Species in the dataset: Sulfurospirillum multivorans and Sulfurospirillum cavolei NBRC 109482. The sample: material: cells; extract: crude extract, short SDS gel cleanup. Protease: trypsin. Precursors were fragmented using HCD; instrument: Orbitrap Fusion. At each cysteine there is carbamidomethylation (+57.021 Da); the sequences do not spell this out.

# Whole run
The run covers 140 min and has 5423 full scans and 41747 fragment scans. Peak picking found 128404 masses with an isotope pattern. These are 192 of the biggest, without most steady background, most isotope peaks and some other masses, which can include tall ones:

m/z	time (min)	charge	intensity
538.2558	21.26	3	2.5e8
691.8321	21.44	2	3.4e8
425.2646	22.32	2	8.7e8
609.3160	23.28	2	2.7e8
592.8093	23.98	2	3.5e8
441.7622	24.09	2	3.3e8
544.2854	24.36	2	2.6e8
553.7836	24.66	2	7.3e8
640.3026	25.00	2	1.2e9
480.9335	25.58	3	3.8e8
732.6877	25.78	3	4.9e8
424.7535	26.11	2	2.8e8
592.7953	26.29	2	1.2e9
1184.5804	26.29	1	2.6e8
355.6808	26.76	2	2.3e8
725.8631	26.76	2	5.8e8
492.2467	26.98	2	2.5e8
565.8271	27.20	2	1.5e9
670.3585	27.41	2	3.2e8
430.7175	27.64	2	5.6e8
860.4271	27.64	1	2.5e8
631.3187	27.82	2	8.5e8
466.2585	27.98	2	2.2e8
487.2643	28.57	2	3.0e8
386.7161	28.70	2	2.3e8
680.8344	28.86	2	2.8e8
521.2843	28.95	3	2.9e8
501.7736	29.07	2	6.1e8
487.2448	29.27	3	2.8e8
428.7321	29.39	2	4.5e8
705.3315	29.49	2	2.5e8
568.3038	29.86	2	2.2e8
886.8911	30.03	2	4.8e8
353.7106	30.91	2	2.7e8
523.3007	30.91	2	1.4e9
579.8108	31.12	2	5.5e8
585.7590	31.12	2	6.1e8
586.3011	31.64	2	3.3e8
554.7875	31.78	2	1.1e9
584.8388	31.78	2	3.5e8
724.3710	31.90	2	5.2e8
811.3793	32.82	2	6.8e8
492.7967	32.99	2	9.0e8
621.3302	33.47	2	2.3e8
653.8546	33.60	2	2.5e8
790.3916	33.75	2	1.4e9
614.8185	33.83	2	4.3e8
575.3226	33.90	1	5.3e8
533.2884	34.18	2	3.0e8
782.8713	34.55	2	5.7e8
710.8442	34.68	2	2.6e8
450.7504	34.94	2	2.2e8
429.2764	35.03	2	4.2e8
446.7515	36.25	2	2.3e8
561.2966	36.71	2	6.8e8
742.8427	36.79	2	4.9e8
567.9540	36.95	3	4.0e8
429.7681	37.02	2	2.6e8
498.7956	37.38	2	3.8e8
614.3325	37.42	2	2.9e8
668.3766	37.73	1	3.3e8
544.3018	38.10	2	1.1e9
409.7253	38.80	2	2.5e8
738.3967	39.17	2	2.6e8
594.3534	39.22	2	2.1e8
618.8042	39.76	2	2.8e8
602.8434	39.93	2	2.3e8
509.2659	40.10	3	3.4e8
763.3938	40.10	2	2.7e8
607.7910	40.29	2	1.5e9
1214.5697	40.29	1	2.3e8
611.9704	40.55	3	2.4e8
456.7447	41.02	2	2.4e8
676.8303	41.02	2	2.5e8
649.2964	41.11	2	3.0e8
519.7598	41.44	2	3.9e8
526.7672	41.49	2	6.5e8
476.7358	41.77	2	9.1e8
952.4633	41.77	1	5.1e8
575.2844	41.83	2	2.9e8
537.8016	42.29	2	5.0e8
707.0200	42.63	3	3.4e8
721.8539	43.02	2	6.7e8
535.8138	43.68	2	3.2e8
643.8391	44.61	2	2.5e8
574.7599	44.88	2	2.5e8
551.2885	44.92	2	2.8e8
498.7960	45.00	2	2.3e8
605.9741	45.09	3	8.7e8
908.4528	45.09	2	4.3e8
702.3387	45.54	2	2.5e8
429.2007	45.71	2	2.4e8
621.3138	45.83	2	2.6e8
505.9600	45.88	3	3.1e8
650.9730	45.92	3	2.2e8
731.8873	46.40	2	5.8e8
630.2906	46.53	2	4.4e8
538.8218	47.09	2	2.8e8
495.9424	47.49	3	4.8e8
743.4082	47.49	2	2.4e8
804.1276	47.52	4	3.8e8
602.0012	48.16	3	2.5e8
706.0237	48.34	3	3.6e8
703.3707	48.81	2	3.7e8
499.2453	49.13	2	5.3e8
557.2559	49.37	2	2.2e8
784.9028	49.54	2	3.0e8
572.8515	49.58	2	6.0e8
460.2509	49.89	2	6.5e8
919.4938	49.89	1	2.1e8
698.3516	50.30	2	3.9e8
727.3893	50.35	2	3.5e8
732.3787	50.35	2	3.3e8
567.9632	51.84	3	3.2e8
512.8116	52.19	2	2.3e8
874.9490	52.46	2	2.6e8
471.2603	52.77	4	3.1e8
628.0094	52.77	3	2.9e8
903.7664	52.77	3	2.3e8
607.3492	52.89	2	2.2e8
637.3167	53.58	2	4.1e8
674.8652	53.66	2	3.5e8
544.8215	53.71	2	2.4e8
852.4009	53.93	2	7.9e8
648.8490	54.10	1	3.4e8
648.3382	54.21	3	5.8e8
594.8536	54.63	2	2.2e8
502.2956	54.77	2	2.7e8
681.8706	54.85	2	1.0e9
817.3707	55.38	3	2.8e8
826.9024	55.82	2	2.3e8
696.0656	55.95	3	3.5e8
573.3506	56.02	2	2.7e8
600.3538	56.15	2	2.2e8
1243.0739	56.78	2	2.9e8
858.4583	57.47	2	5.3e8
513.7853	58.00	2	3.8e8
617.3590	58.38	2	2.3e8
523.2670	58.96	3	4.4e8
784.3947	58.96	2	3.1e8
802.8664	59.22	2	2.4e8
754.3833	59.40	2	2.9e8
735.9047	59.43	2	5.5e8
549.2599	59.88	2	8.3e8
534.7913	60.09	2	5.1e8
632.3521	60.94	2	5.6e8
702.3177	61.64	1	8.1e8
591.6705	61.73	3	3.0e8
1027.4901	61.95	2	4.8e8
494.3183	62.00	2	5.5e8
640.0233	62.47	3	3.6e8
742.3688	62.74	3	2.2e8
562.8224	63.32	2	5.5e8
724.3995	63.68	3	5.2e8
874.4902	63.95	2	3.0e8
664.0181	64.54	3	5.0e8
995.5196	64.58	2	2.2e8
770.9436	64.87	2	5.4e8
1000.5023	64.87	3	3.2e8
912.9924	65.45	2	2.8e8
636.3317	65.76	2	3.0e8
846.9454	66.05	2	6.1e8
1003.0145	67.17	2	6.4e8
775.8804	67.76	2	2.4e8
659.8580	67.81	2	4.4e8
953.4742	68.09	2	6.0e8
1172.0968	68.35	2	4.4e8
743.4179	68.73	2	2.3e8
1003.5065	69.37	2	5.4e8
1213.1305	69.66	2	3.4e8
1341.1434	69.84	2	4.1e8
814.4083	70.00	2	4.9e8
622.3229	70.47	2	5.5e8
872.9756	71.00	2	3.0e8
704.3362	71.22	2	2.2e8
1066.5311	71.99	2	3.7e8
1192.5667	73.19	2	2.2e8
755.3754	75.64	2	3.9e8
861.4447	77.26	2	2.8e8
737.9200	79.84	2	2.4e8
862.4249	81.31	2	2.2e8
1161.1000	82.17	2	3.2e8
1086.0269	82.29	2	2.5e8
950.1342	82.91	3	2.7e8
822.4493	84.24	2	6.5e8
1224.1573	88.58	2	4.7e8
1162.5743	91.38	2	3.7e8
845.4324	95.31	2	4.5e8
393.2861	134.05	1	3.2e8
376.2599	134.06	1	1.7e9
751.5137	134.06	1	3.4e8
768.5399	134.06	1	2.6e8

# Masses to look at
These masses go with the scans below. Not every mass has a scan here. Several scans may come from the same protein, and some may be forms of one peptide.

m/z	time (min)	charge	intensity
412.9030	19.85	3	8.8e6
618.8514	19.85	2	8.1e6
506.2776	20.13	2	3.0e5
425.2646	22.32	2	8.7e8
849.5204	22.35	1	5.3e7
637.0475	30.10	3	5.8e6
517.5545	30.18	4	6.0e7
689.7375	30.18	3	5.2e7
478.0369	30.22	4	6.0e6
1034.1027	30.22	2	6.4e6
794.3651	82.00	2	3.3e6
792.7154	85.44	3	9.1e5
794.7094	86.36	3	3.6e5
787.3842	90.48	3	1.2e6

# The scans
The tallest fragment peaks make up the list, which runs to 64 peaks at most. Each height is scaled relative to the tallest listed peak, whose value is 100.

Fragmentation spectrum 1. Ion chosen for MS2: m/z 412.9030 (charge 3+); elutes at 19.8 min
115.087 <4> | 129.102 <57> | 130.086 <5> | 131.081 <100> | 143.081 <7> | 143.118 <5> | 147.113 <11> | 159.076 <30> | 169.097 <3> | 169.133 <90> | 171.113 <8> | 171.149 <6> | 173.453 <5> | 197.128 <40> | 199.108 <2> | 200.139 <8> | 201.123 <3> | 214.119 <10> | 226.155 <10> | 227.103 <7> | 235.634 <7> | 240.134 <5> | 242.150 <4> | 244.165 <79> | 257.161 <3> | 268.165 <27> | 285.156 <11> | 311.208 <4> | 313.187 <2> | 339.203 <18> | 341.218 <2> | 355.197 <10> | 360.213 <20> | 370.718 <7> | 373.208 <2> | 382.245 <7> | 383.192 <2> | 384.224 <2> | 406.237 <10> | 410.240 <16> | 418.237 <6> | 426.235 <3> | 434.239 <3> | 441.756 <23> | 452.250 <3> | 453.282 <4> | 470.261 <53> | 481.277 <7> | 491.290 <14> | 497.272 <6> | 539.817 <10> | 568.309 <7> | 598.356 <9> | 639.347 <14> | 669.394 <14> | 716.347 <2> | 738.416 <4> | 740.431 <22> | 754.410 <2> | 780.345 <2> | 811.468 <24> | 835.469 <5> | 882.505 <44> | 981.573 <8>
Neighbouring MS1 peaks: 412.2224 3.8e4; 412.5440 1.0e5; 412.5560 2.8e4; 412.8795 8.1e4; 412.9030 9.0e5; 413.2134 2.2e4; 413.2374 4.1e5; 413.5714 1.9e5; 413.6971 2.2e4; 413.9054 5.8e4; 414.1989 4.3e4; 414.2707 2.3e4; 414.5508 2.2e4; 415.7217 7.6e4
Annotation: 147.113: y1, 244.165: y2, 373.208: y3, 470.261: y4, 235.634: y4++, 598.356: y5, 669.394: y6, 740.431: y7, 370.718: y7++, 811.468: y8, 406.237: y8++, 882.505: y9, 441.756: y9++, 981.573: y10, 491.290: y10++, 539.817: y11++, 360.213: y11+++, 159.076: b2, 355.197: b4, 426.235: b5, 497.272: b6, 568.309: b7, 639.347: b8, 384.224: b9++, 129.102: y1-H2O, 130.086: y1-NH3, 226.155: y2-H2O, 452.250: y4-H2O, 131.081: a2, 115.087: int(AA-CO), 143.081: int(AA), 143.118: int(VA-CO), 169.097: int(AP), 169.133: int(PV-CO), 171.113: int(VA), 197.128: int(PV), 199.108: int(PE-CO), 200.139: int(AK), 214.119: int(AAA), 227.103: int(PE), 242.150: int(VAA), 268.165: int(APV), 285.156: int(AAAA), 313.187: int(VAAA), 339.203: int(APVA), 410.240: int(PVAAA), 481.277: int(PVAAAA)
Likeliest peptide: SAPVAAAAKPEPK - very high
Source protein: Outer membrane peptidoglycan-binding protein (SMUL_2633, A0AA86ANZ5)

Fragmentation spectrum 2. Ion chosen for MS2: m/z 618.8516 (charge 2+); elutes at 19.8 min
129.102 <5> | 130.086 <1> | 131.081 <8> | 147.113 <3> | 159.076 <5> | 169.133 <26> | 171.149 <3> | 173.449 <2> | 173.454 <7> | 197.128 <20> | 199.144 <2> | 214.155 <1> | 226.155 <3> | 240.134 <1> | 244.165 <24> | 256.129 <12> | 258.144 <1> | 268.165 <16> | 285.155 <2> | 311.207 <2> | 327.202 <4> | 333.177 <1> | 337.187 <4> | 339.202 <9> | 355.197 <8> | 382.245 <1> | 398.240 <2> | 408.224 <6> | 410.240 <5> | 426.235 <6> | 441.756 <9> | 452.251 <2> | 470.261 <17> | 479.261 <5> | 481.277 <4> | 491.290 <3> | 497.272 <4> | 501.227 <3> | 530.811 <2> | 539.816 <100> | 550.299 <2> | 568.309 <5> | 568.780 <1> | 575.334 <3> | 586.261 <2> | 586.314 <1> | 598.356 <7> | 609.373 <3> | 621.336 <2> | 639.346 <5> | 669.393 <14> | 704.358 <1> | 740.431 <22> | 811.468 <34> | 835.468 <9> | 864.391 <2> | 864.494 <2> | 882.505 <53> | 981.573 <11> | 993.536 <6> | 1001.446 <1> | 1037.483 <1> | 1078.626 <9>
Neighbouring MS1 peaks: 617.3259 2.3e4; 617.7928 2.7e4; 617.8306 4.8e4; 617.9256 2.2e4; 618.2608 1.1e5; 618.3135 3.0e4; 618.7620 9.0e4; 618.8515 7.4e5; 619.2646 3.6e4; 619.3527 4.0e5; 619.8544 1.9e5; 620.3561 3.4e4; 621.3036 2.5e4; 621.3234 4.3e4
The same neutral mass as scan 1, at another charge and at about the same time. Shared peaks include that scan's y6, y7, y8, y9, y9++, y10, y10++ and y11++.
Annotation: 147.113: y1, 244.165: y2, 470.261: y4, 598.356: y5, 669.393: y6, 740.431: y7, 811.468: y8, 882.505: y9, 441.756: y9++, 981.573: y10, 491.290: y10++, 1078.626: y11, 539.816: y11++, 575.334: y12++, 159.076: b2, 256.129: b3, 355.197: b4, 426.235: b5, 497.272: b6, 568.309: b7, 639.346: b8, 864.494: b10, 993.536: b11, 129.102: y1-H2O, 130.086: y1-NH3, 226.155: y2-H2O, 452.251: y4-H2O, 530.811: y11-H2O++, 337.187: b4-H2O, 408.224: b5-H2O, 479.261: b6-H2O, 550.299: b7-H2O, 621.336: b8-H2O, 131.081: a2, 327.202: a4, 398.240: a5, 169.133: int(PV-CO), 197.128: int(PV), 268.165: int(APV), 285.155: int(AAAA), 339.202: int(APVA), 410.240: int(PVAAA), 481.277: int(PVAAAA)
Likeliest peptide: SAPVAAAAKPEPK - very high
Source protein: Outer membrane peptidoglycan-binding protein (SMUL_2633, A0AA86ANZ5)

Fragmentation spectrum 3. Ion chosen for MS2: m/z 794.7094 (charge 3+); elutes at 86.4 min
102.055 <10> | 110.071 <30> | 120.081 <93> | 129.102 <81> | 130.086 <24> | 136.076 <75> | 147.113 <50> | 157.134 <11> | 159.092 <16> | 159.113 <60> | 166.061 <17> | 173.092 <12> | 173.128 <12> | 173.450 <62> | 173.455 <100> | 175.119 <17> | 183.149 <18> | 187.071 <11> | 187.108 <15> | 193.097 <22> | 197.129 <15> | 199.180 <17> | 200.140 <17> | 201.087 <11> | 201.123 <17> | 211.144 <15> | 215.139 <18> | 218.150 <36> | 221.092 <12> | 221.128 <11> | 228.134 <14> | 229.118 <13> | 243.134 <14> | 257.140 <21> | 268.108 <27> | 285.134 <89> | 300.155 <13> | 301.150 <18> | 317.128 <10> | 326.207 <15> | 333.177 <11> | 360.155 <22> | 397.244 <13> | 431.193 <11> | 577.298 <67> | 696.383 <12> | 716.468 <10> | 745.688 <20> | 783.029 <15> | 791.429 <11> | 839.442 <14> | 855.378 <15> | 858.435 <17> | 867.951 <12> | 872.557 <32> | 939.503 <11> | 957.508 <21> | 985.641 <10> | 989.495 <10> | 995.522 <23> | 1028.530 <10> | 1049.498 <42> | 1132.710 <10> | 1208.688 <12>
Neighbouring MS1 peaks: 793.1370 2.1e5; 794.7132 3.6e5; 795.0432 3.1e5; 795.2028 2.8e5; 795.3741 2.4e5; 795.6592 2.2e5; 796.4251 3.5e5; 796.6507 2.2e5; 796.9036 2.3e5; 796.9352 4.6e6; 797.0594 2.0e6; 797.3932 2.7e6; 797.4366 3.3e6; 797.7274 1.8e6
Annotation: 147.113: y1, 218.150: y2, 333.177: y3, 577.298: y5, 791.429: y7, 995.522: y9, 1049.498: y19++, 745.688: y20+++, 285.134: b2, 129.102: y1-H2O, 130.086: y1-NH3, 200.140: y2-H2O, 201.123: y2-NH3, 858.435: y15-NH3++, 257.140: a2, 360.155: int(PFD), 431.193: int(PFDA), 110.071: immonium H, 120.081: immonium F, 136.076: immonium Y
Likeliest peptide: FHGGDNNLFYSLGFTIPFDAK and a sodium ion in place of a proton (+21.982 Da), position not fixed by the fragments - low
Source protein: Outer membrane peptidoglycan-binding protein (SMUL_2633, A0AA86ANZ5), if the peptide is right

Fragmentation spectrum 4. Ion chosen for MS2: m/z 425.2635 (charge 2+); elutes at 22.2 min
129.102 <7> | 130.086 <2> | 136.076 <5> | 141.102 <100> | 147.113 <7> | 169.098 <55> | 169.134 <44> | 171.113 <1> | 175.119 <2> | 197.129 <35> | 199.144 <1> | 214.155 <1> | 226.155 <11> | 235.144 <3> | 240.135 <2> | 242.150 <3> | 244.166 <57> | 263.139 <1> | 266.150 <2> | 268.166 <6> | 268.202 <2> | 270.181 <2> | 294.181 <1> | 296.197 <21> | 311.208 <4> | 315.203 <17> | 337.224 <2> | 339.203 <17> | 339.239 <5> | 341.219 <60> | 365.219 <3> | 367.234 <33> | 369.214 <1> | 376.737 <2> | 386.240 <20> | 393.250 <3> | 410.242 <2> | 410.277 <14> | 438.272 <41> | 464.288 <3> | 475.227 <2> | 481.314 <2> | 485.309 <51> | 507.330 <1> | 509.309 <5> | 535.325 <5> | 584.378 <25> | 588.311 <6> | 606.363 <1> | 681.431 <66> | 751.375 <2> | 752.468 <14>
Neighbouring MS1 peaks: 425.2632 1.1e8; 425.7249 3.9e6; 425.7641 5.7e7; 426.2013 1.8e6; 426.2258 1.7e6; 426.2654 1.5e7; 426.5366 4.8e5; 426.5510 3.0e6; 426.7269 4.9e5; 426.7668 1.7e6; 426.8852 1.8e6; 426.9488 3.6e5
Annotation: 147.113: y1, 244.166: y2, 315.203: y3, 386.240: y4, 485.309: y5, 584.378: y6, 681.431: y7, 341.219: y7++, 752.468: y8, 376.737: y8++, 169.098: b2, 266.150: b3, 365.219: b4, 464.288: b5, 535.325: b6, 606.363: b7, 129.102: y1-H2O, 130.086: y1-NH3, 226.155: y2-H2O, 369.214: y4-NH3, 141.102: a2, 337.224: a4, 507.330: a6, 169.134: int(PV-CO), 171.113: int(VA), 197.129: int(PV), 199.144: int(VV), 240.135: int(AAP), 242.150: int(VAA), 268.166: int(APV), 270.181: int(VVA), 296.197: int(PVV), 339.203: int(VAAP), 367.234: int(APVV), 438.272: int(PVVAA)
Likeliest peptide: PAPVVAAPK - very high
Source protein: Outer membrane peptidoglycan-binding protein (SMUL_2633, A0AA86ANZ5)

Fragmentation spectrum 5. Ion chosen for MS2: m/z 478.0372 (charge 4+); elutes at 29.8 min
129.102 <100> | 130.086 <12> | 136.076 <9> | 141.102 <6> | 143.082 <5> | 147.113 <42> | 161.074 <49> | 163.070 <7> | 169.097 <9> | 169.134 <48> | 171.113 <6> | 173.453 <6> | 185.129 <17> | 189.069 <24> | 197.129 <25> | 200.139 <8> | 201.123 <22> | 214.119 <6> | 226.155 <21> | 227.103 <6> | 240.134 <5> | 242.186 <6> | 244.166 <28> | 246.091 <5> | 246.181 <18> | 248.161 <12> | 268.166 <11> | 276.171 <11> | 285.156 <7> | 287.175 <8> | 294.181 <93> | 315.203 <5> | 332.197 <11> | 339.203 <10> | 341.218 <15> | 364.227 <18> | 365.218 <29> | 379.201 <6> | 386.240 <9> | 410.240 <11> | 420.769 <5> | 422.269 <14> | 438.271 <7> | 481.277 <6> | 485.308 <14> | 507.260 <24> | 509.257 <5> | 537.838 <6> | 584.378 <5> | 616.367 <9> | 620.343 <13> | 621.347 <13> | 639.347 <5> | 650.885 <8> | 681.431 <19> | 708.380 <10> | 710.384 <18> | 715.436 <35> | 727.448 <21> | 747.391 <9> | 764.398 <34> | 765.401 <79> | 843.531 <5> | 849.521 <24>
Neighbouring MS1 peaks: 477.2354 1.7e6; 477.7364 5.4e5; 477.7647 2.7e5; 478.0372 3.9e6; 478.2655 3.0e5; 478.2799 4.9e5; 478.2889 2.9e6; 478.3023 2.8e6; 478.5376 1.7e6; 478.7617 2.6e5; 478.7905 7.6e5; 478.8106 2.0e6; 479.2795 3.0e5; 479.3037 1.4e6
Relative to scan 4, this peptide measures about 1059.61 Da heavier. The peaks in common include that scan's y1, y2, y3, y4, y5, y6, y7 and y7++.
Annotation: 147.113: y1, 244.166: y2, 315.203: y3, 386.240: y4, 485.308: y5, 584.378: y6, 681.431: y7, 341.218: y7++, 849.521: y9, 537.838: y11++, 650.885: y13++, 197.129: b2, 268.166: b3, 339.203: b4, 410.240: b5, 481.277: b6, 129.102: y1-H2O, 130.086: y1-NH3, 226.155: y2-H2O, 169.134: a2, 214.119: int(AAA), 240.134: int(AAP), 285.156: int(AAAA), 365.218: int(PAPV), 438.271: int(PVVAA), 620.343: int(PEPKPA)
Likeliest peptide: PVAAAAKPEPKPAPVVAAPK - very high
Source protein: Outer membrane peptidoglycan-binding protein (SMUL_2633, A0AA86ANZ5)

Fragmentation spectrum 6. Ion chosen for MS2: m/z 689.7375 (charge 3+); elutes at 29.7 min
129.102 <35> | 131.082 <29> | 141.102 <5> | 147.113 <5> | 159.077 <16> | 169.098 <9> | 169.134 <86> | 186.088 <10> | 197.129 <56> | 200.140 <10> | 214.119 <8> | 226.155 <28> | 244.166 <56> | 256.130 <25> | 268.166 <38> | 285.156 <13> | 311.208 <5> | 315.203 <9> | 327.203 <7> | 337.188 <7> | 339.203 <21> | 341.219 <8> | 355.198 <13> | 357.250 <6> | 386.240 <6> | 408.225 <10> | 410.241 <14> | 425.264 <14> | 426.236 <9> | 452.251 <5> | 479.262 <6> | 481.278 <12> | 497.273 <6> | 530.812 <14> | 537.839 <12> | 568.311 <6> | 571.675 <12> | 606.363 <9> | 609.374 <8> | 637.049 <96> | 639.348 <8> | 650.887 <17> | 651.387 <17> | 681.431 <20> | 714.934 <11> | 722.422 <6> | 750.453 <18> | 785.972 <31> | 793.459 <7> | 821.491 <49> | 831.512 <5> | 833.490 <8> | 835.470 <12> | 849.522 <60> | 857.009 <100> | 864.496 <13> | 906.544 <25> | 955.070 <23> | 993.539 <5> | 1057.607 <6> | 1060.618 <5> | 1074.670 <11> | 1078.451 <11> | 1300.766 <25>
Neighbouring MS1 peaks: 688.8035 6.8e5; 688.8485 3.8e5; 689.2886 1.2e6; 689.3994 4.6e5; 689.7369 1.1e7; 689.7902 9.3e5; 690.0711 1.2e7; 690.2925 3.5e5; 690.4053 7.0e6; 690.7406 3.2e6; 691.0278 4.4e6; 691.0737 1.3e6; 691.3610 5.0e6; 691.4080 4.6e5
Against scan 5, the neutral mass is about 158.07 Da heavier. Shared peaks include that scan's y2, y3, y4, y7, y7++, y9, y11++ and y13++. Moved by the same mass: that scan's b2 to 355.198 (b4 here), b3 to 426.236 (b5 here), b4 to 497.273 (b6 here), b5 to 568.311 (b7 here), b6 to 639.348 (b8 here).
Annotation: 147.113: y1, 244.166: y2, 315.203: y3, 386.240: y4, 681.431: y7, 341.219: y7++, 849.522: y9, 425.264: y9++, 1074.670: y11, 537.839: y11++, 1300.766: y13, 650.887: y13++, 714.934: y14++, 750.453: y15++, 785.972: y16++, 821.491: y17++, 857.009: y18++, 906.544: y19++, 955.070: y20++, 637.049: y20+++, 159.077: b2, 256.130: b3, 355.198: b4, 426.236: b5, 497.273: b6, 568.311: b7, 639.348: b8, 864.496: b10, 993.539: b11, 129.102: y1-H2O, 226.155: y2-H2O, 337.188: b4-H2O, 408.225: b5-H2O, 479.262: b6-H2O, 131.082: a2, 327.203: a4, 141.102: int(AP-CO), 169.098: int(AP), 169.134: int(PV-CO), 197.129: int(PV), 200.140: int(AK), 214.119: int(AAA), 268.166: int(APV), 285.156: int(AAAA), 339.203: int(APVA), 410.241: int(PVAAA), 452.251: int(KPEP), 481.278: int(PVAAAA), 651.387: y13++ 13C
Likeliest peptide: SAPVAAAAKPEPKPAPVVAAPK - very high
Source protein: Outer membrane peptidoglycan-binding protein (SMUL_2633, A0AA86ANZ5)

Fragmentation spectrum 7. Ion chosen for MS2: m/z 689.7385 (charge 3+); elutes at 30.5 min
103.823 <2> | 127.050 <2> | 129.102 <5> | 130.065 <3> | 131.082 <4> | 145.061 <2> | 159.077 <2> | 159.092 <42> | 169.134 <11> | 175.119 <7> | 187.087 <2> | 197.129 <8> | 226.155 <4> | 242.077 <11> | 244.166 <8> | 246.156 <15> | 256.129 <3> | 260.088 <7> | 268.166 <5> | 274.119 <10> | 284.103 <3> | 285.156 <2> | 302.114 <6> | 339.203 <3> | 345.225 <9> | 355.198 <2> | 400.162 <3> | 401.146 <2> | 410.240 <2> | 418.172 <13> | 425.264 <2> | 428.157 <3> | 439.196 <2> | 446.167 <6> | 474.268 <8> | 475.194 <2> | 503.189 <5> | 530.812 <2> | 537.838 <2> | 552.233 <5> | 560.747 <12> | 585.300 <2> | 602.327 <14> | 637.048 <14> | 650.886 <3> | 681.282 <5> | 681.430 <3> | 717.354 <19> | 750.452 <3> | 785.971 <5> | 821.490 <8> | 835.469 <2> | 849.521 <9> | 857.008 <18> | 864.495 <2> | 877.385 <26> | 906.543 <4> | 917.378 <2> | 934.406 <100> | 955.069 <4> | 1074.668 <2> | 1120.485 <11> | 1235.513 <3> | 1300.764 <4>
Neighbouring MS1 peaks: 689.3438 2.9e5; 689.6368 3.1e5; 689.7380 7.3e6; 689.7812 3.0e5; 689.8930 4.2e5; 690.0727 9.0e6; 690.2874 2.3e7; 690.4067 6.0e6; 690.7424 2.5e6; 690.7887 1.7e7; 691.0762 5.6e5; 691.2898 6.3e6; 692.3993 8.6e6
Same precursor as scan 6. Shared peaks include scan 6's y13++, y15++, y16++, y17++, y18++, y19++, y20++ and y20+++.
Annotation: 244.166: y2, 681.430: y7, 849.521: y9, 425.264: y9++, 1074.668: y11, 537.838: y11++, 1300.764: y13, 650.886: y13++, 750.452: y15++, 785.971: y16++, 821.490: y17++, 857.008: y18++, 906.543: y19++, 955.069: y20++, 637.048: y20+++, 159.077: b2, 256.129: b3, 355.198: b4, 864.495: b10, 129.102: y1-H2O, 226.155: y2-H2O, 131.082: a2
Likeliest peptide: SAPVAAAAKPEPKPAPVVAAPK - very high
Source protein: Outer membrane peptidoglycan-binding protein (SMUL_2633, A0AA86ANZ5)
Likely co-fragmented peptide: GSDWGCDQEVAR/2 at m/z 690.29, with 145.061: b2, 175.119: y1, 246.156: y2, 260.088: b3, 345.225: y3, 446.167: b4, 474.268: y4, 503.189: b5, 602.327: y5, 717.354: y6, 877.385: y7, 934.406: y8, 1120.485: y9, 1235.513: y10

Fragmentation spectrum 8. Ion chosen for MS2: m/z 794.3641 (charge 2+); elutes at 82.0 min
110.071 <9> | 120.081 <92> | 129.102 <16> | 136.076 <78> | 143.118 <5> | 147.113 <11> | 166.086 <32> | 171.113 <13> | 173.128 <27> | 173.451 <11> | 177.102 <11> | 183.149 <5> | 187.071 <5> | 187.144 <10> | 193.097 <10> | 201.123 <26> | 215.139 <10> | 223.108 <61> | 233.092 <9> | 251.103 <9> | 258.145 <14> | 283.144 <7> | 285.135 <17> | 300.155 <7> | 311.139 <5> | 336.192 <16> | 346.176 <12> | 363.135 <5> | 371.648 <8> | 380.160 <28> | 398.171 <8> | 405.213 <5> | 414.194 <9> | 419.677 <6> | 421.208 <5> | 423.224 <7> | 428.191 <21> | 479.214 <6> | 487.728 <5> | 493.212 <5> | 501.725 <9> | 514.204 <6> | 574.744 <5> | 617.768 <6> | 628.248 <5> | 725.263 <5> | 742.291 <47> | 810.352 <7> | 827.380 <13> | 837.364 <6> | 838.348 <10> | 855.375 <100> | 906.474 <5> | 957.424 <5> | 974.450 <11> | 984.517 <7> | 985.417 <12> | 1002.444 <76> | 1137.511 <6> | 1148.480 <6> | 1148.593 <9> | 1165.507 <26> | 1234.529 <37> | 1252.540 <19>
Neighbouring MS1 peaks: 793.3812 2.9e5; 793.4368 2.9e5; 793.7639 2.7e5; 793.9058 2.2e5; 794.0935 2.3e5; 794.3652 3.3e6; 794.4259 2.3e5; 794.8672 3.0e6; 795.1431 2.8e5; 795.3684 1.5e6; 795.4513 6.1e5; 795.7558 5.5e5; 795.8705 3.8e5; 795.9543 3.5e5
Annotation: 166.086: y1, 223.108: y2, 336.192: y3, 423.224: y4, 285.135: b2, 514.204: b5, 628.248: b6, 742.291: b7, 371.648: b7++, 855.375: b8, 428.191: b8++, 1002.444: b9, 501.725: b9++, 1165.507: b10, 1252.540: b11, 405.213: y4-H2O, 725.263: b7-NH3, 363.135: b7-NH3++, 837.364: b8-H2O, 838.348: b8-NH3, 419.677: b8-NH3++, 985.417: b9-NH3, 493.212: b9-NH3++, 1148.480: b10-NH3, 574.744: b10-NH3++, 1234.529: b11-H2O, 617.768: b11-H2O++, 827.380: a8, 974.450: a9, 1137.511: a10, 143.118: int(LG-CO), 171.113: int(LG), 173.128: int(SL-CO), 201.123: int(SL), 233.092: int(YS-H2O), 251.103: int(YS), 258.145: int(SLG), 283.144: int(FY-CO), 311.139: int(FY), 380.160: int(FYS-H2O), 398.171: int(FYS), 421.208: int(YSLG), 110.071: immonium H, 120.081: immonium F, 136.076: immonium Y
Likeliest peptide: FHGGDNNLFYSLGF - very high
Source protein: Outer membrane peptidoglycan-binding protein (SMUL_2633, A0AA86ANZ5)

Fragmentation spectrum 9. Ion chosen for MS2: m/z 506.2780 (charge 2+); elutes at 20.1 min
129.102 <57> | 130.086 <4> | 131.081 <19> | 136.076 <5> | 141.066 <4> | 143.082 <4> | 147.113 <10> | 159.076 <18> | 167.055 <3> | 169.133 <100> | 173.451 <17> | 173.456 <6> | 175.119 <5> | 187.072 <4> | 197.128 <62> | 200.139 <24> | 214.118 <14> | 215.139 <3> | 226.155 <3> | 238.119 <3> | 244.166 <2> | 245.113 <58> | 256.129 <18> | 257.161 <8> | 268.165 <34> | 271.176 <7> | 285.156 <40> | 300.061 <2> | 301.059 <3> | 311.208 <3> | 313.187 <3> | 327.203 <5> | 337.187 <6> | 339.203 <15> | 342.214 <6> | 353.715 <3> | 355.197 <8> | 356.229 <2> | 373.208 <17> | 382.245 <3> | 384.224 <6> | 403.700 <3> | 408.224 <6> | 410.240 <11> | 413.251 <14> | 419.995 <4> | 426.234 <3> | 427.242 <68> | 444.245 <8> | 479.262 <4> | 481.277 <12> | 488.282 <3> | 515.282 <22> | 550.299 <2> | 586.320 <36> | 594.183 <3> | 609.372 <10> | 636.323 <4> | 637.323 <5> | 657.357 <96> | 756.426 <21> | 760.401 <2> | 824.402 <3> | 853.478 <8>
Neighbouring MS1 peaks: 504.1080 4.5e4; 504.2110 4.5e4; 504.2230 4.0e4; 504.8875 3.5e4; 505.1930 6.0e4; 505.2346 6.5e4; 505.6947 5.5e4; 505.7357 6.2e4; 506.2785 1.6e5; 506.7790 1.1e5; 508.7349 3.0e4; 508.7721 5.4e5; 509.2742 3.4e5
Compared with scan 1, the neutral mass is about 225.15 Da lighter. Recurring here: scan 1's b2, b4, b5 and b9++. Shifted by that mass: that scan's y4 to 245.113 (y2 here), y5 to 373.208 (y3 here), y6 to 444.245 (y4 here), y7 to 515.282 (y5 here), y8 to 586.320 (y6 here).
Annotation: 245.113: y2, 373.208: y3, 444.245: y4, 515.282: y5, 586.320: y6, 657.357: y7, 756.426: y8, 853.478: y9, 427.242: y9++, 159.076: b2, 256.129: b3, 355.197: b4, 426.234: b5, 384.224: b9++, 141.066: b2-H2O, 238.119: b3-H2O, 337.187: b4-H2O, 408.224: b5-H2O, 479.262: b6-H2O, 550.299: b7-H2O, 131.081: a2, 327.203: a4, 143.082: int(AA), 169.133: int(PV-CO), 197.128: int(PV), 200.139: int(AK), 214.118: int(AAA), 226.155: int(KP), 268.165: int(APV), 271.176: int(AAK), 285.156: int(AAAA), 313.187: int(VAAA), 339.203: int(APVA), 342.214: int(AAAK), 410.240: int(PVAAA), 481.277: int(PVAAAA)
Likeliest peptide: SAPVAAAAKPE - very high
Source protein: Outer membrane peptidoglycan-binding protein (SMUL_2633, A0AA86ANZ5)

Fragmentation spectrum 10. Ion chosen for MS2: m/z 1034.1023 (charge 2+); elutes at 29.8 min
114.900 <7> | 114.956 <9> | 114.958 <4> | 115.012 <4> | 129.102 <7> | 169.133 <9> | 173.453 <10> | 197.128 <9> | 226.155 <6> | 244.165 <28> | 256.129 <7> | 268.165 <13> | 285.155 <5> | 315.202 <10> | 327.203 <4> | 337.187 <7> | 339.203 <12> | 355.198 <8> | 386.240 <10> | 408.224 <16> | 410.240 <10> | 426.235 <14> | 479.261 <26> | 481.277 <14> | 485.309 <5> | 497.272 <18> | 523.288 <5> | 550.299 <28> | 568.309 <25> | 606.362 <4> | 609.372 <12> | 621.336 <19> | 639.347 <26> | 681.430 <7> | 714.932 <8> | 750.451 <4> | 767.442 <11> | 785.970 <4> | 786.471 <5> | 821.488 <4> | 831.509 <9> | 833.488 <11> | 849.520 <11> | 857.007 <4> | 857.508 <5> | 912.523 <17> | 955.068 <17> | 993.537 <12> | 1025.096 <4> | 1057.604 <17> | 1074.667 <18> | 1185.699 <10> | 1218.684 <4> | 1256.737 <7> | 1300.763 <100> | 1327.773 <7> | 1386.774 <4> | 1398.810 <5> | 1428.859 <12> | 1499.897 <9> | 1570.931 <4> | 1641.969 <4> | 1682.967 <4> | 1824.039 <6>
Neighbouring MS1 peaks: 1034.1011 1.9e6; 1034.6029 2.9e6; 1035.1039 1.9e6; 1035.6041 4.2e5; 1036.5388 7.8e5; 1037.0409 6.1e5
Same neutral mass as scan 6, at another charge and at about the same time. Shared peaks include scan 6's y11, y13, y14++, y15++, y16++, y17++, y18++ and y20++.
Annotation: 244.165: y2, 315.202: y3, 386.240: y4, 485.309: y5, 681.430: y7, 849.520: y9, 1074.667: y11, 1300.763: y13, 1428.859: y14, 714.932: y14++, 1499.897: y15, 750.451: y15++, 1570.931: y16, 785.970: y16++, 1641.969: y17, 821.488: y17++, 857.007: y18++, 955.068: y20++, 256.129: b3, 355.198: b4, 426.235: b5, 497.272: b6, 568.309: b7, 639.347: b8, 767.442: b9, 993.537: b11, 1218.684: b13, 1386.774: b15, 1824.039: b20, 912.523: b20++, 129.102: y1-H2O, 226.155: y2-H2O, 1185.699: y12-H2O, 337.187: b4-H2O, 408.224: b5-H2O, 479.261: b6-H2O, 550.299: b7-H2O, 621.336: b8-H2O, 327.203: a4, 1025.096: precursor-H2O++, 169.133: int(PV-CO), 197.128: int(PV), 268.165: int(APV), 285.155: int(AAAA), 339.203: int(APVA), 410.240: int(PVAAA), 481.277: int(PVAAAA), 786.471: y16++ 13C, 857.508: y18++ 13C
Likeliest peptide: SAPVAAAAKPEPKPAPVVAAPK - very high
Source protein: Outer membrane peptidoglycan-binding protein (SMUL_2633, A0AA86ANZ5)

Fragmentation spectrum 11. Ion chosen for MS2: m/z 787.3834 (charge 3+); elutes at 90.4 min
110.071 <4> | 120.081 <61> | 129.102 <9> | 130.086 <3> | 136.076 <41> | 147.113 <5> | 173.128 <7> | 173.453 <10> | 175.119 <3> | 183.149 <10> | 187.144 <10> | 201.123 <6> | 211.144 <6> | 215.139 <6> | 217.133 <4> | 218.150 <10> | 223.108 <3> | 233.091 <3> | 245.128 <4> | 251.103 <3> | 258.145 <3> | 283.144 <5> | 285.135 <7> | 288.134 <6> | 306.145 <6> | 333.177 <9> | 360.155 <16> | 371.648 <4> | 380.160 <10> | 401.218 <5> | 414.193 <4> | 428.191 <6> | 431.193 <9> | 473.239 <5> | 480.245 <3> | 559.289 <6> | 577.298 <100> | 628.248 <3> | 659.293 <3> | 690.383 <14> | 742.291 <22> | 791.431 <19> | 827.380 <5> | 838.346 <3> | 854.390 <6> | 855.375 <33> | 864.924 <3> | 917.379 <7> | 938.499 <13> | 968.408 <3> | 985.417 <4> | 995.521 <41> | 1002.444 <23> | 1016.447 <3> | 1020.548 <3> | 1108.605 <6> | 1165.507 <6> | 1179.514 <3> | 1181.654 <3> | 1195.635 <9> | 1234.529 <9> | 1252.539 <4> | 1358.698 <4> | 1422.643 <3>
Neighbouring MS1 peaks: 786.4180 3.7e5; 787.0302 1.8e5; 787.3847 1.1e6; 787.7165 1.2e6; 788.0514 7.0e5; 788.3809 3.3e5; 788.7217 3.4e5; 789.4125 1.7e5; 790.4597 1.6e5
Compared with scan 8, the neutral mass is about 772.41 Da heavier. Shared peaks include scan 8's b6, b7, b7++, b8, b8++, b9, b10 and b11. Shifted by that mass: scan 8's y1 to 938.499 (y8 here), y2 to 995.521 (y9 here), y3 to 1108.605 (y10 here), y4 to 1195.635 (y11 here).
Annotation: 147.113: y1, 218.150: y2, 333.177: y3, 480.245: y4, 577.298: y5, 690.383: y6, 791.431: y7, 938.499: y8, 995.521: y9, 1108.605: y10, 1195.635: y11, 1358.698: y12, 285.135: b2, 628.248: b6, 742.291: b7, 371.648: b7++, 855.375: b8, 428.191: b8++, 1002.444: b9, 1165.507: b10, 1252.539: b11, 1422.643: b13, 129.102: y1-H2O, 130.086: y1-NH3, 201.123: y2-NH3, 559.289: y5-H2O, 838.346: b8-NH3, 985.417: b9-NH3, 1234.529: b11-H2O, 827.380: a8, 183.149: int(IP-CO), 211.144: int(IP), 217.133: int(PF-CO), 223.108: int(YS-CO), 233.091: int(YS-H2O), 245.128: int(PF), 251.103: int(YS), 258.145: int(SLG), 288.134: int(GFT-H2O), 306.145: int(GFT), 360.155: int(PFD), 431.193: int(PFDA), 473.239: int(IPFD), 110.071: immonium H, 120.081: immonium F, 136.076: immonium Y
Likeliest peptide: FHGGDNNLFYSLGFTIPFDAK - very high
Source protein: Outer membrane peptidoglycan-binding protein (SMUL_2633, A0AA86ANZ5)
Likely co-fragmented peptide: TLPIFDFMSQYVEESEMHR/3 at m/z 787.03, with 175.119: y1, 215.139: b2, 659.293: y5, 917.379: y7, 1016.447: y8, 1179.514: y9

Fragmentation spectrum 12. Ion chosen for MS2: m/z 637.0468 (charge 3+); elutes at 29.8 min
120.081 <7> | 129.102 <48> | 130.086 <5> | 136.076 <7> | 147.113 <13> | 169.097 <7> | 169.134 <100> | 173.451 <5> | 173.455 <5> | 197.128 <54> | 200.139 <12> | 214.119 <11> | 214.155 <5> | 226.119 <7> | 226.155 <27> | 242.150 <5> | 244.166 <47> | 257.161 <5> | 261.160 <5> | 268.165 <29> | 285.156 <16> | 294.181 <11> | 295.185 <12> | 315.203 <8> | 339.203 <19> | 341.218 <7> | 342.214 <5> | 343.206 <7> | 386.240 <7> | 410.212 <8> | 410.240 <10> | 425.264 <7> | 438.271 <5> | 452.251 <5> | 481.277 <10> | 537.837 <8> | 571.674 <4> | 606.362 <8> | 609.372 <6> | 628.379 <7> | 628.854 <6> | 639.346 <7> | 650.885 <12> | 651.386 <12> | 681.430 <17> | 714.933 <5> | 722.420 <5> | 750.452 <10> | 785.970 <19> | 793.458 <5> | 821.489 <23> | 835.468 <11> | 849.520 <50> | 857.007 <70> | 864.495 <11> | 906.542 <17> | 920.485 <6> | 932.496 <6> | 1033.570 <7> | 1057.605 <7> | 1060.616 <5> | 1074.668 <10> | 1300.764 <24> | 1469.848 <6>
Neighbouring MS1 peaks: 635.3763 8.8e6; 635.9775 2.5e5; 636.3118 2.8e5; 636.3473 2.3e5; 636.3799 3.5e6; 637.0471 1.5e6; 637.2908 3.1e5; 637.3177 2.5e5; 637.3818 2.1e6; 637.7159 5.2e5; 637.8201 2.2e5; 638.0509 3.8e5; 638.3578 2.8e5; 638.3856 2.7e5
The same neutral mass as scan 5, in a different charge state and at about the same time. Shared peaks include that scan's y2, y3, y4, y7, y7++, y9, y11++ and y13++.
Annotation: 147.113: y1, 244.166: y2, 315.203: y3, 386.240: y4, 681.430: y7, 341.218: y7++, 849.520: y9, 425.264: y9++, 1074.668: y11, 537.837: y11++, 1300.764: y13, 650.885: y13++, 714.933: y14++, 750.452: y15++, 785.970: y16++, 821.489: y17++, 857.007: y18++, 571.674: y18+++, 906.542: y19++, 197.128: b2, 268.165: b3, 339.203: b4, 410.240: b5, 481.277: b6, 609.372: b7, 835.468: b9, 1060.616: b11, 129.102: y1-H2O, 130.086: y1-NH3, 226.155: y2-H2O, 169.134: a2, 169.097: int(PA), 200.139: int(AK), 214.119: int(AAA), 242.150: int(VAA), 285.156: int(AAAA), 342.214: int(AAAK), 438.271: int(PVVAA), 452.251: int(KPEP), 651.386: y13++ 13C
Likeliest peptide: PVAAAAKPEPKPAPVVAAPK - very high
Source protein: Outer membrane peptidoglycan-binding protein (SMUL_2633, A0AA86ANZ5)

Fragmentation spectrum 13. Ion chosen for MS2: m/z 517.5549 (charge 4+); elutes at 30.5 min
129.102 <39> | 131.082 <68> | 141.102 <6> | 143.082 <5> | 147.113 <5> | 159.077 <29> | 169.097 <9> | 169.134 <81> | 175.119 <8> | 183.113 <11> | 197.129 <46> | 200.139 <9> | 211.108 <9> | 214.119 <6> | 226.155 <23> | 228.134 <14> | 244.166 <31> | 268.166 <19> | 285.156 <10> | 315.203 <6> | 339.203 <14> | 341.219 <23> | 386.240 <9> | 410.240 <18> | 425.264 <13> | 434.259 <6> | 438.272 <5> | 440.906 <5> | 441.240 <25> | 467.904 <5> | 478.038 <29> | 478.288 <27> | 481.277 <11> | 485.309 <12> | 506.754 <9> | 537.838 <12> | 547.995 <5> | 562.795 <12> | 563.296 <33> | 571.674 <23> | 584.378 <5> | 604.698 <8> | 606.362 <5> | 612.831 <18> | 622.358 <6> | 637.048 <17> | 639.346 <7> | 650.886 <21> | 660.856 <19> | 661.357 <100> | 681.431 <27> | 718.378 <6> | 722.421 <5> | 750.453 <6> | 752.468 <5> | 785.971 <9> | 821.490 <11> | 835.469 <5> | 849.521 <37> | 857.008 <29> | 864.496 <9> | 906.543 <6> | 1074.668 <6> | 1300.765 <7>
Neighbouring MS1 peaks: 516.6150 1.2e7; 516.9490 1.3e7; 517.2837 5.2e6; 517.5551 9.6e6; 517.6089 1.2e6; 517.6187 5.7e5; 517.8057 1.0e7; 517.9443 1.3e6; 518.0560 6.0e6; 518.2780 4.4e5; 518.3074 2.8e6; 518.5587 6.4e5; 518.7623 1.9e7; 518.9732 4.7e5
Same neutral mass as scan 6, in a different charge state. The peaks in common include scan 6's y13, y13++, y15++, y16++, y17++, y18++, y19++ and y20+++.
Annotation: 147.113: y1, 244.166: y2, 315.203: y3, 386.240: y4, 485.309: y5, 584.378: y6, 681.431: y7, 341.219: y7++, 752.468: y8, 849.521: y9, 425.264: y9++, 1074.668: y11, 537.838: y11++, 1300.765: y13, 650.886: y13++, 434.259: y13+++, 750.453: y15++, 785.971: y16++, 821.490: y17++, 547.995: y17+++, 857.008: y18++, 571.674: y18+++, 906.543: y19++, 604.698: y19+++, 637.048: y20+++, 478.038: y20++++, 159.077: b2, 639.346: b8, 864.496: b10, 129.102: y1-H2O, 226.155: y2-H2O, 131.082: a2, 228.134: a3, 141.102: int(AP-CO), 143.082: int(AA), 169.097: int(AP), 169.134: int(PV-CO), 197.129: int(PV), 200.139: int(AK), 214.119: int(AAA), 268.166: int(APV), 285.156: int(AAAA), 339.203: int(APVA), 410.240: int(PVAAA), 438.272: int(PVVAA), 481.277: int(PVAAAA), 478.288: y20++++ 13C
Likeliest peptide: SAPVAAAAKPEPKPAPVVAAPK - very high
Source protein: Outer membrane peptidoglycan-binding protein (SMUL_2633, A0AA86ANZ5)

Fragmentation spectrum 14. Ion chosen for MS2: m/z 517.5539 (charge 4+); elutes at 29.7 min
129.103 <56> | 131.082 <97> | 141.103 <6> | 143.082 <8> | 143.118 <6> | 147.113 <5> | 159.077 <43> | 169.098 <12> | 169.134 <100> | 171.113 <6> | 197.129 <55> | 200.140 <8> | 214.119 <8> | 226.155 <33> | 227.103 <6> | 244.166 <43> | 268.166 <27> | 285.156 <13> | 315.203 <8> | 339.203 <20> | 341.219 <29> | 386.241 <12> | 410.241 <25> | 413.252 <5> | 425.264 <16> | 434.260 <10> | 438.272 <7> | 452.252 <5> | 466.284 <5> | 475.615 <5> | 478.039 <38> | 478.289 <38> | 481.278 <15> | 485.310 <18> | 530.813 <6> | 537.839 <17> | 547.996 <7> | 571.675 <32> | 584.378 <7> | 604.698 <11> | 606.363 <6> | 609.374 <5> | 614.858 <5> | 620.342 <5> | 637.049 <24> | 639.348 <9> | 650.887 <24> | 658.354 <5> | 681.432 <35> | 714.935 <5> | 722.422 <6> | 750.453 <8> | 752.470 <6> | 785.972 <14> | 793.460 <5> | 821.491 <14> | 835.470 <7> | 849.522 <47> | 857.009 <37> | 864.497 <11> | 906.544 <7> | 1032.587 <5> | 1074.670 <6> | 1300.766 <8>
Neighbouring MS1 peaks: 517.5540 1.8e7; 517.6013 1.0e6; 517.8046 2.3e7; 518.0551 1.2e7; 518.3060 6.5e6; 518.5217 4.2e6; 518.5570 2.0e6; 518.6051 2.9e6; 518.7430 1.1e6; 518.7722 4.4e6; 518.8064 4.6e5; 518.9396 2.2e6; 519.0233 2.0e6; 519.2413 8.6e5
The same neutral mass as scan 10, at another charge and at about the same time. The peaks in common include scan 10's y9, y11, y13, y14++, y15++, y16++, y17++ and y18++.
Annotation: 147.113: y1, 244.166: y2, 315.203: y3, 386.241: y4, 485.310: y5, 584.378: y6, 681.432: y7, 341.219: y7++, 752.470: y8, 849.522: y9, 425.264: y9++, 1074.670: y11, 537.839: y11++, 1300.766: y13, 650.887: y13++, 434.260: y13+++, 714.935: y14++, 750.453: y15++, 785.972: y16++, 821.491: y17++, 547.996: y17+++, 857.009: y18++, 571.675: y18+++, 906.544: y19++, 604.698: y19+++, 637.049: y20+++, 478.039: y20++++, 159.077: b2, 639.348: b8, 864.497: b10, 129.103: y1-H2O, 226.155: y2-H2O, 131.082: a2, 141.103: int(AP-CO), 143.082: int(AA), 143.118: int(VA-CO), 169.098: int(AP), 169.134: int(PV-CO), 171.113: int(VA), 197.129: int(PV), 200.140: int(AK), 214.119: int(AAA), 227.103: int(PE), 268.166: int(APV), 285.156: int(AAAA), 339.203: int(APVA), 410.241: int(PVAAA), 438.272: int(PVVAA), 452.252: int(KPEP), 481.278: int(PVAAAA), 620.342: int(PEPKPA), 478.289: y20++++ 13C
Likeliest peptide: SAPVAAAAKPEPKPAPVVAAPK - very high
Source protein: Outer membrane peptidoglycan-binding protein (SMUL_2633, A0AA86ANZ5)

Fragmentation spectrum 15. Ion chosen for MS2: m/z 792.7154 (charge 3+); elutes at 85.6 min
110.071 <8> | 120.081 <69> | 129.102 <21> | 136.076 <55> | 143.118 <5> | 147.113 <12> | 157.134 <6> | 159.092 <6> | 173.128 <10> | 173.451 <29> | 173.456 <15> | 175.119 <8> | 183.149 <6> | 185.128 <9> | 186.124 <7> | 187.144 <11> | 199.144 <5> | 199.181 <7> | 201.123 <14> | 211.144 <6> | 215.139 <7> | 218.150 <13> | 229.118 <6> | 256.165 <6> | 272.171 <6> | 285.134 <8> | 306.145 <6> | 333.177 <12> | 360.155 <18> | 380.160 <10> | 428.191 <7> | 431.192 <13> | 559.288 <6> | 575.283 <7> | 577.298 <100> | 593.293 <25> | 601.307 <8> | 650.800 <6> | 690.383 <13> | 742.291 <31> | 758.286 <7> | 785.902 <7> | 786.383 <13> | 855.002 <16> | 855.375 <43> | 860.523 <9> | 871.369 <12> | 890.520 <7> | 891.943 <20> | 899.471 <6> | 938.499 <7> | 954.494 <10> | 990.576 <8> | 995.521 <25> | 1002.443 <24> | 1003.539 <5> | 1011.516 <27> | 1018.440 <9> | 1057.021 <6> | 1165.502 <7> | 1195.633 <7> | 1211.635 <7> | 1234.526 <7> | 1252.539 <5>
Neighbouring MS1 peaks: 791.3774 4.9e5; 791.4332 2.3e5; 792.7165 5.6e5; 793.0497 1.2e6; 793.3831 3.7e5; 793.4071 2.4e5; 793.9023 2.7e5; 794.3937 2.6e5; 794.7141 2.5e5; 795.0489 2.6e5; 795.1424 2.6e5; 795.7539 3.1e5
Annotation: none
Likeliest peptide: unassigned

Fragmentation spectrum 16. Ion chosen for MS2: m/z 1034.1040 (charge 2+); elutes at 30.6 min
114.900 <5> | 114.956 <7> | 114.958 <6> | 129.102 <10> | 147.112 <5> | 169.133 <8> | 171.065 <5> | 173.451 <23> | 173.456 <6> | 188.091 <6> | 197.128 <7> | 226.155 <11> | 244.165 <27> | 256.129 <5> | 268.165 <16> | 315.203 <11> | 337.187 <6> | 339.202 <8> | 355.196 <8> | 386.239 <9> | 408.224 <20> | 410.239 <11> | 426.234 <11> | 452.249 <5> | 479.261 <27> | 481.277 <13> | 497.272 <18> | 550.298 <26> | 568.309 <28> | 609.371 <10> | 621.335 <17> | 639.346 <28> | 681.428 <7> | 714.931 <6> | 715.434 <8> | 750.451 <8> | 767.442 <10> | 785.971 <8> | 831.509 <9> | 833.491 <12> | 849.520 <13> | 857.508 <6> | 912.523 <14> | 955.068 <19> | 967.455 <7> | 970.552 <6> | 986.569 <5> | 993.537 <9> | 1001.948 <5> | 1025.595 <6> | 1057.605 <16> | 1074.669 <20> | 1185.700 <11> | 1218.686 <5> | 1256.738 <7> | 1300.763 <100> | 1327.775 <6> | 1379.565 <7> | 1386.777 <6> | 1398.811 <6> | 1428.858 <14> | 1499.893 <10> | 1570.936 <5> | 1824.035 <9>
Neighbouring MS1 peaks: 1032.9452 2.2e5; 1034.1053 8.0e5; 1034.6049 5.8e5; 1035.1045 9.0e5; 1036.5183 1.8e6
Same neutral mass as scan 7, at another charge and at about the same time. Recurring here: scan 7's y2, y7, y9, y11, y13, y15++, y16++ and y20++.
Annotation: 147.112: y1, 244.165: y2, 315.203: y3, 386.239: y4, 681.428: y7, 849.520: y9, 1074.669: y11, 1300.763: y13, 1428.858: y14, 714.931: y14++, 1499.893: y15, 750.451: y15++, 1570.936: y16, 785.971: y16++, 955.068: y20++, 256.129: b3, 355.196: b4, 426.234: b5, 497.272: b6, 568.309: b7, 639.346: b8, 767.442: b9, 993.537: b11, 1218.686: b13, 1386.777: b15, 1824.035: b20, 912.523: b20++, 129.102: y1-H2O, 226.155: y2-H2O, 1185.700: y12-H2O, 337.187: b4-H2O, 408.224: b5-H2O, 479.261: b6-H2O, 550.298: b7-H2O, 621.335: b8-H2O, 1025.595: precursor-NH3++, 169.133: int(PV-CO), 197.128: int(PV), 268.165: int(APV), 339.202: int(APVA), 410.239: int(PVAAA), 452.249: int(KPEP), 481.277: int(PVAAAA), 715.434: y14++ 13C
Likeliest peptide: SAPVAAAAKPEPKPAPVVAAPK - very high
Source protein: Outer membrane peptidoglycan-binding protein (SMUL_2633, A0AA86ANZ5)

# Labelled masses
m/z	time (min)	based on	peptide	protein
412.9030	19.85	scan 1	SAPVAAAAKPEPK	Outer membrane peptidoglycan-binding protein (A0AA86ANZ5)
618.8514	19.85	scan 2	SAPVAAAAKPEPK	Outer membrane peptidoglycan-binding protein (A0AA86ANZ5)
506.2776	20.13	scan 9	SAPVAAAAKPE	Outer membrane peptidoglycan-binding protein (A0AA86ANZ5)
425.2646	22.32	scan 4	PAPVVAAPK	Outer membrane peptidoglycan-binding protein (A0AA86ANZ5)
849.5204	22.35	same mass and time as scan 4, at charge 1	PAPVVAAPK	Outer membrane peptidoglycan-binding protein (A0AA86ANZ5)
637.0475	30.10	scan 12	PVAAAAKPEPKPAPVVAAPK	Outer membrane peptidoglycan-binding protein (A0AA86ANZ5)
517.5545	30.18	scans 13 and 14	SAPVAAAAKPEPKPAPVVAAPK	Outer membrane peptidoglycan-binding protein (A0AA86ANZ5)
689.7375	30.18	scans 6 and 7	SAPVAAAAKPEPKPAPVVAAPK	Outer membrane peptidoglycan-binding protein (A0AA86ANZ5)
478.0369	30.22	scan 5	PVAAAAKPEPKPAPVVAAPK	Outer membrane peptidoglycan-binding protein (A0AA86ANZ5)
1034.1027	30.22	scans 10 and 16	SAPVAAAAKPEPKPAPVVAAPK	Outer membrane peptidoglycan-binding protein (A0AA86ANZ5)
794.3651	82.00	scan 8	FHGGDNNLFYSLGF	Outer membrane peptidoglycan-binding protein (A0AA86ANZ5)
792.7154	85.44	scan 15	unknown	-
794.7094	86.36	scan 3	FHGGDNNLFYSLGFTIPFDAK, carrying a sodium ion in place of a proton (+21.982 Da) at an undetermined site (only a guess)	Outer membrane peptidoglycan-binding protein (A0AA86ANZ5), if the peptide is right
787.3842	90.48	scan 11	FHGGDNNLFYSLGFTIPFDAK	Outer membrane peptidoglycan-binding protein (A0AA86ANZ5)

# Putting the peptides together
- Scans 1, 2, 4, 5, 6, 7, 8, 9, 10, 11, 12, 13, 14 and 16: 7 peptides of Outer membrane peptidoglycan-binding protein (SMUL_2633, A0AA86ANZ5). These scans cover residues 154-196 of its 336 residues. Scan 3 may belong here too.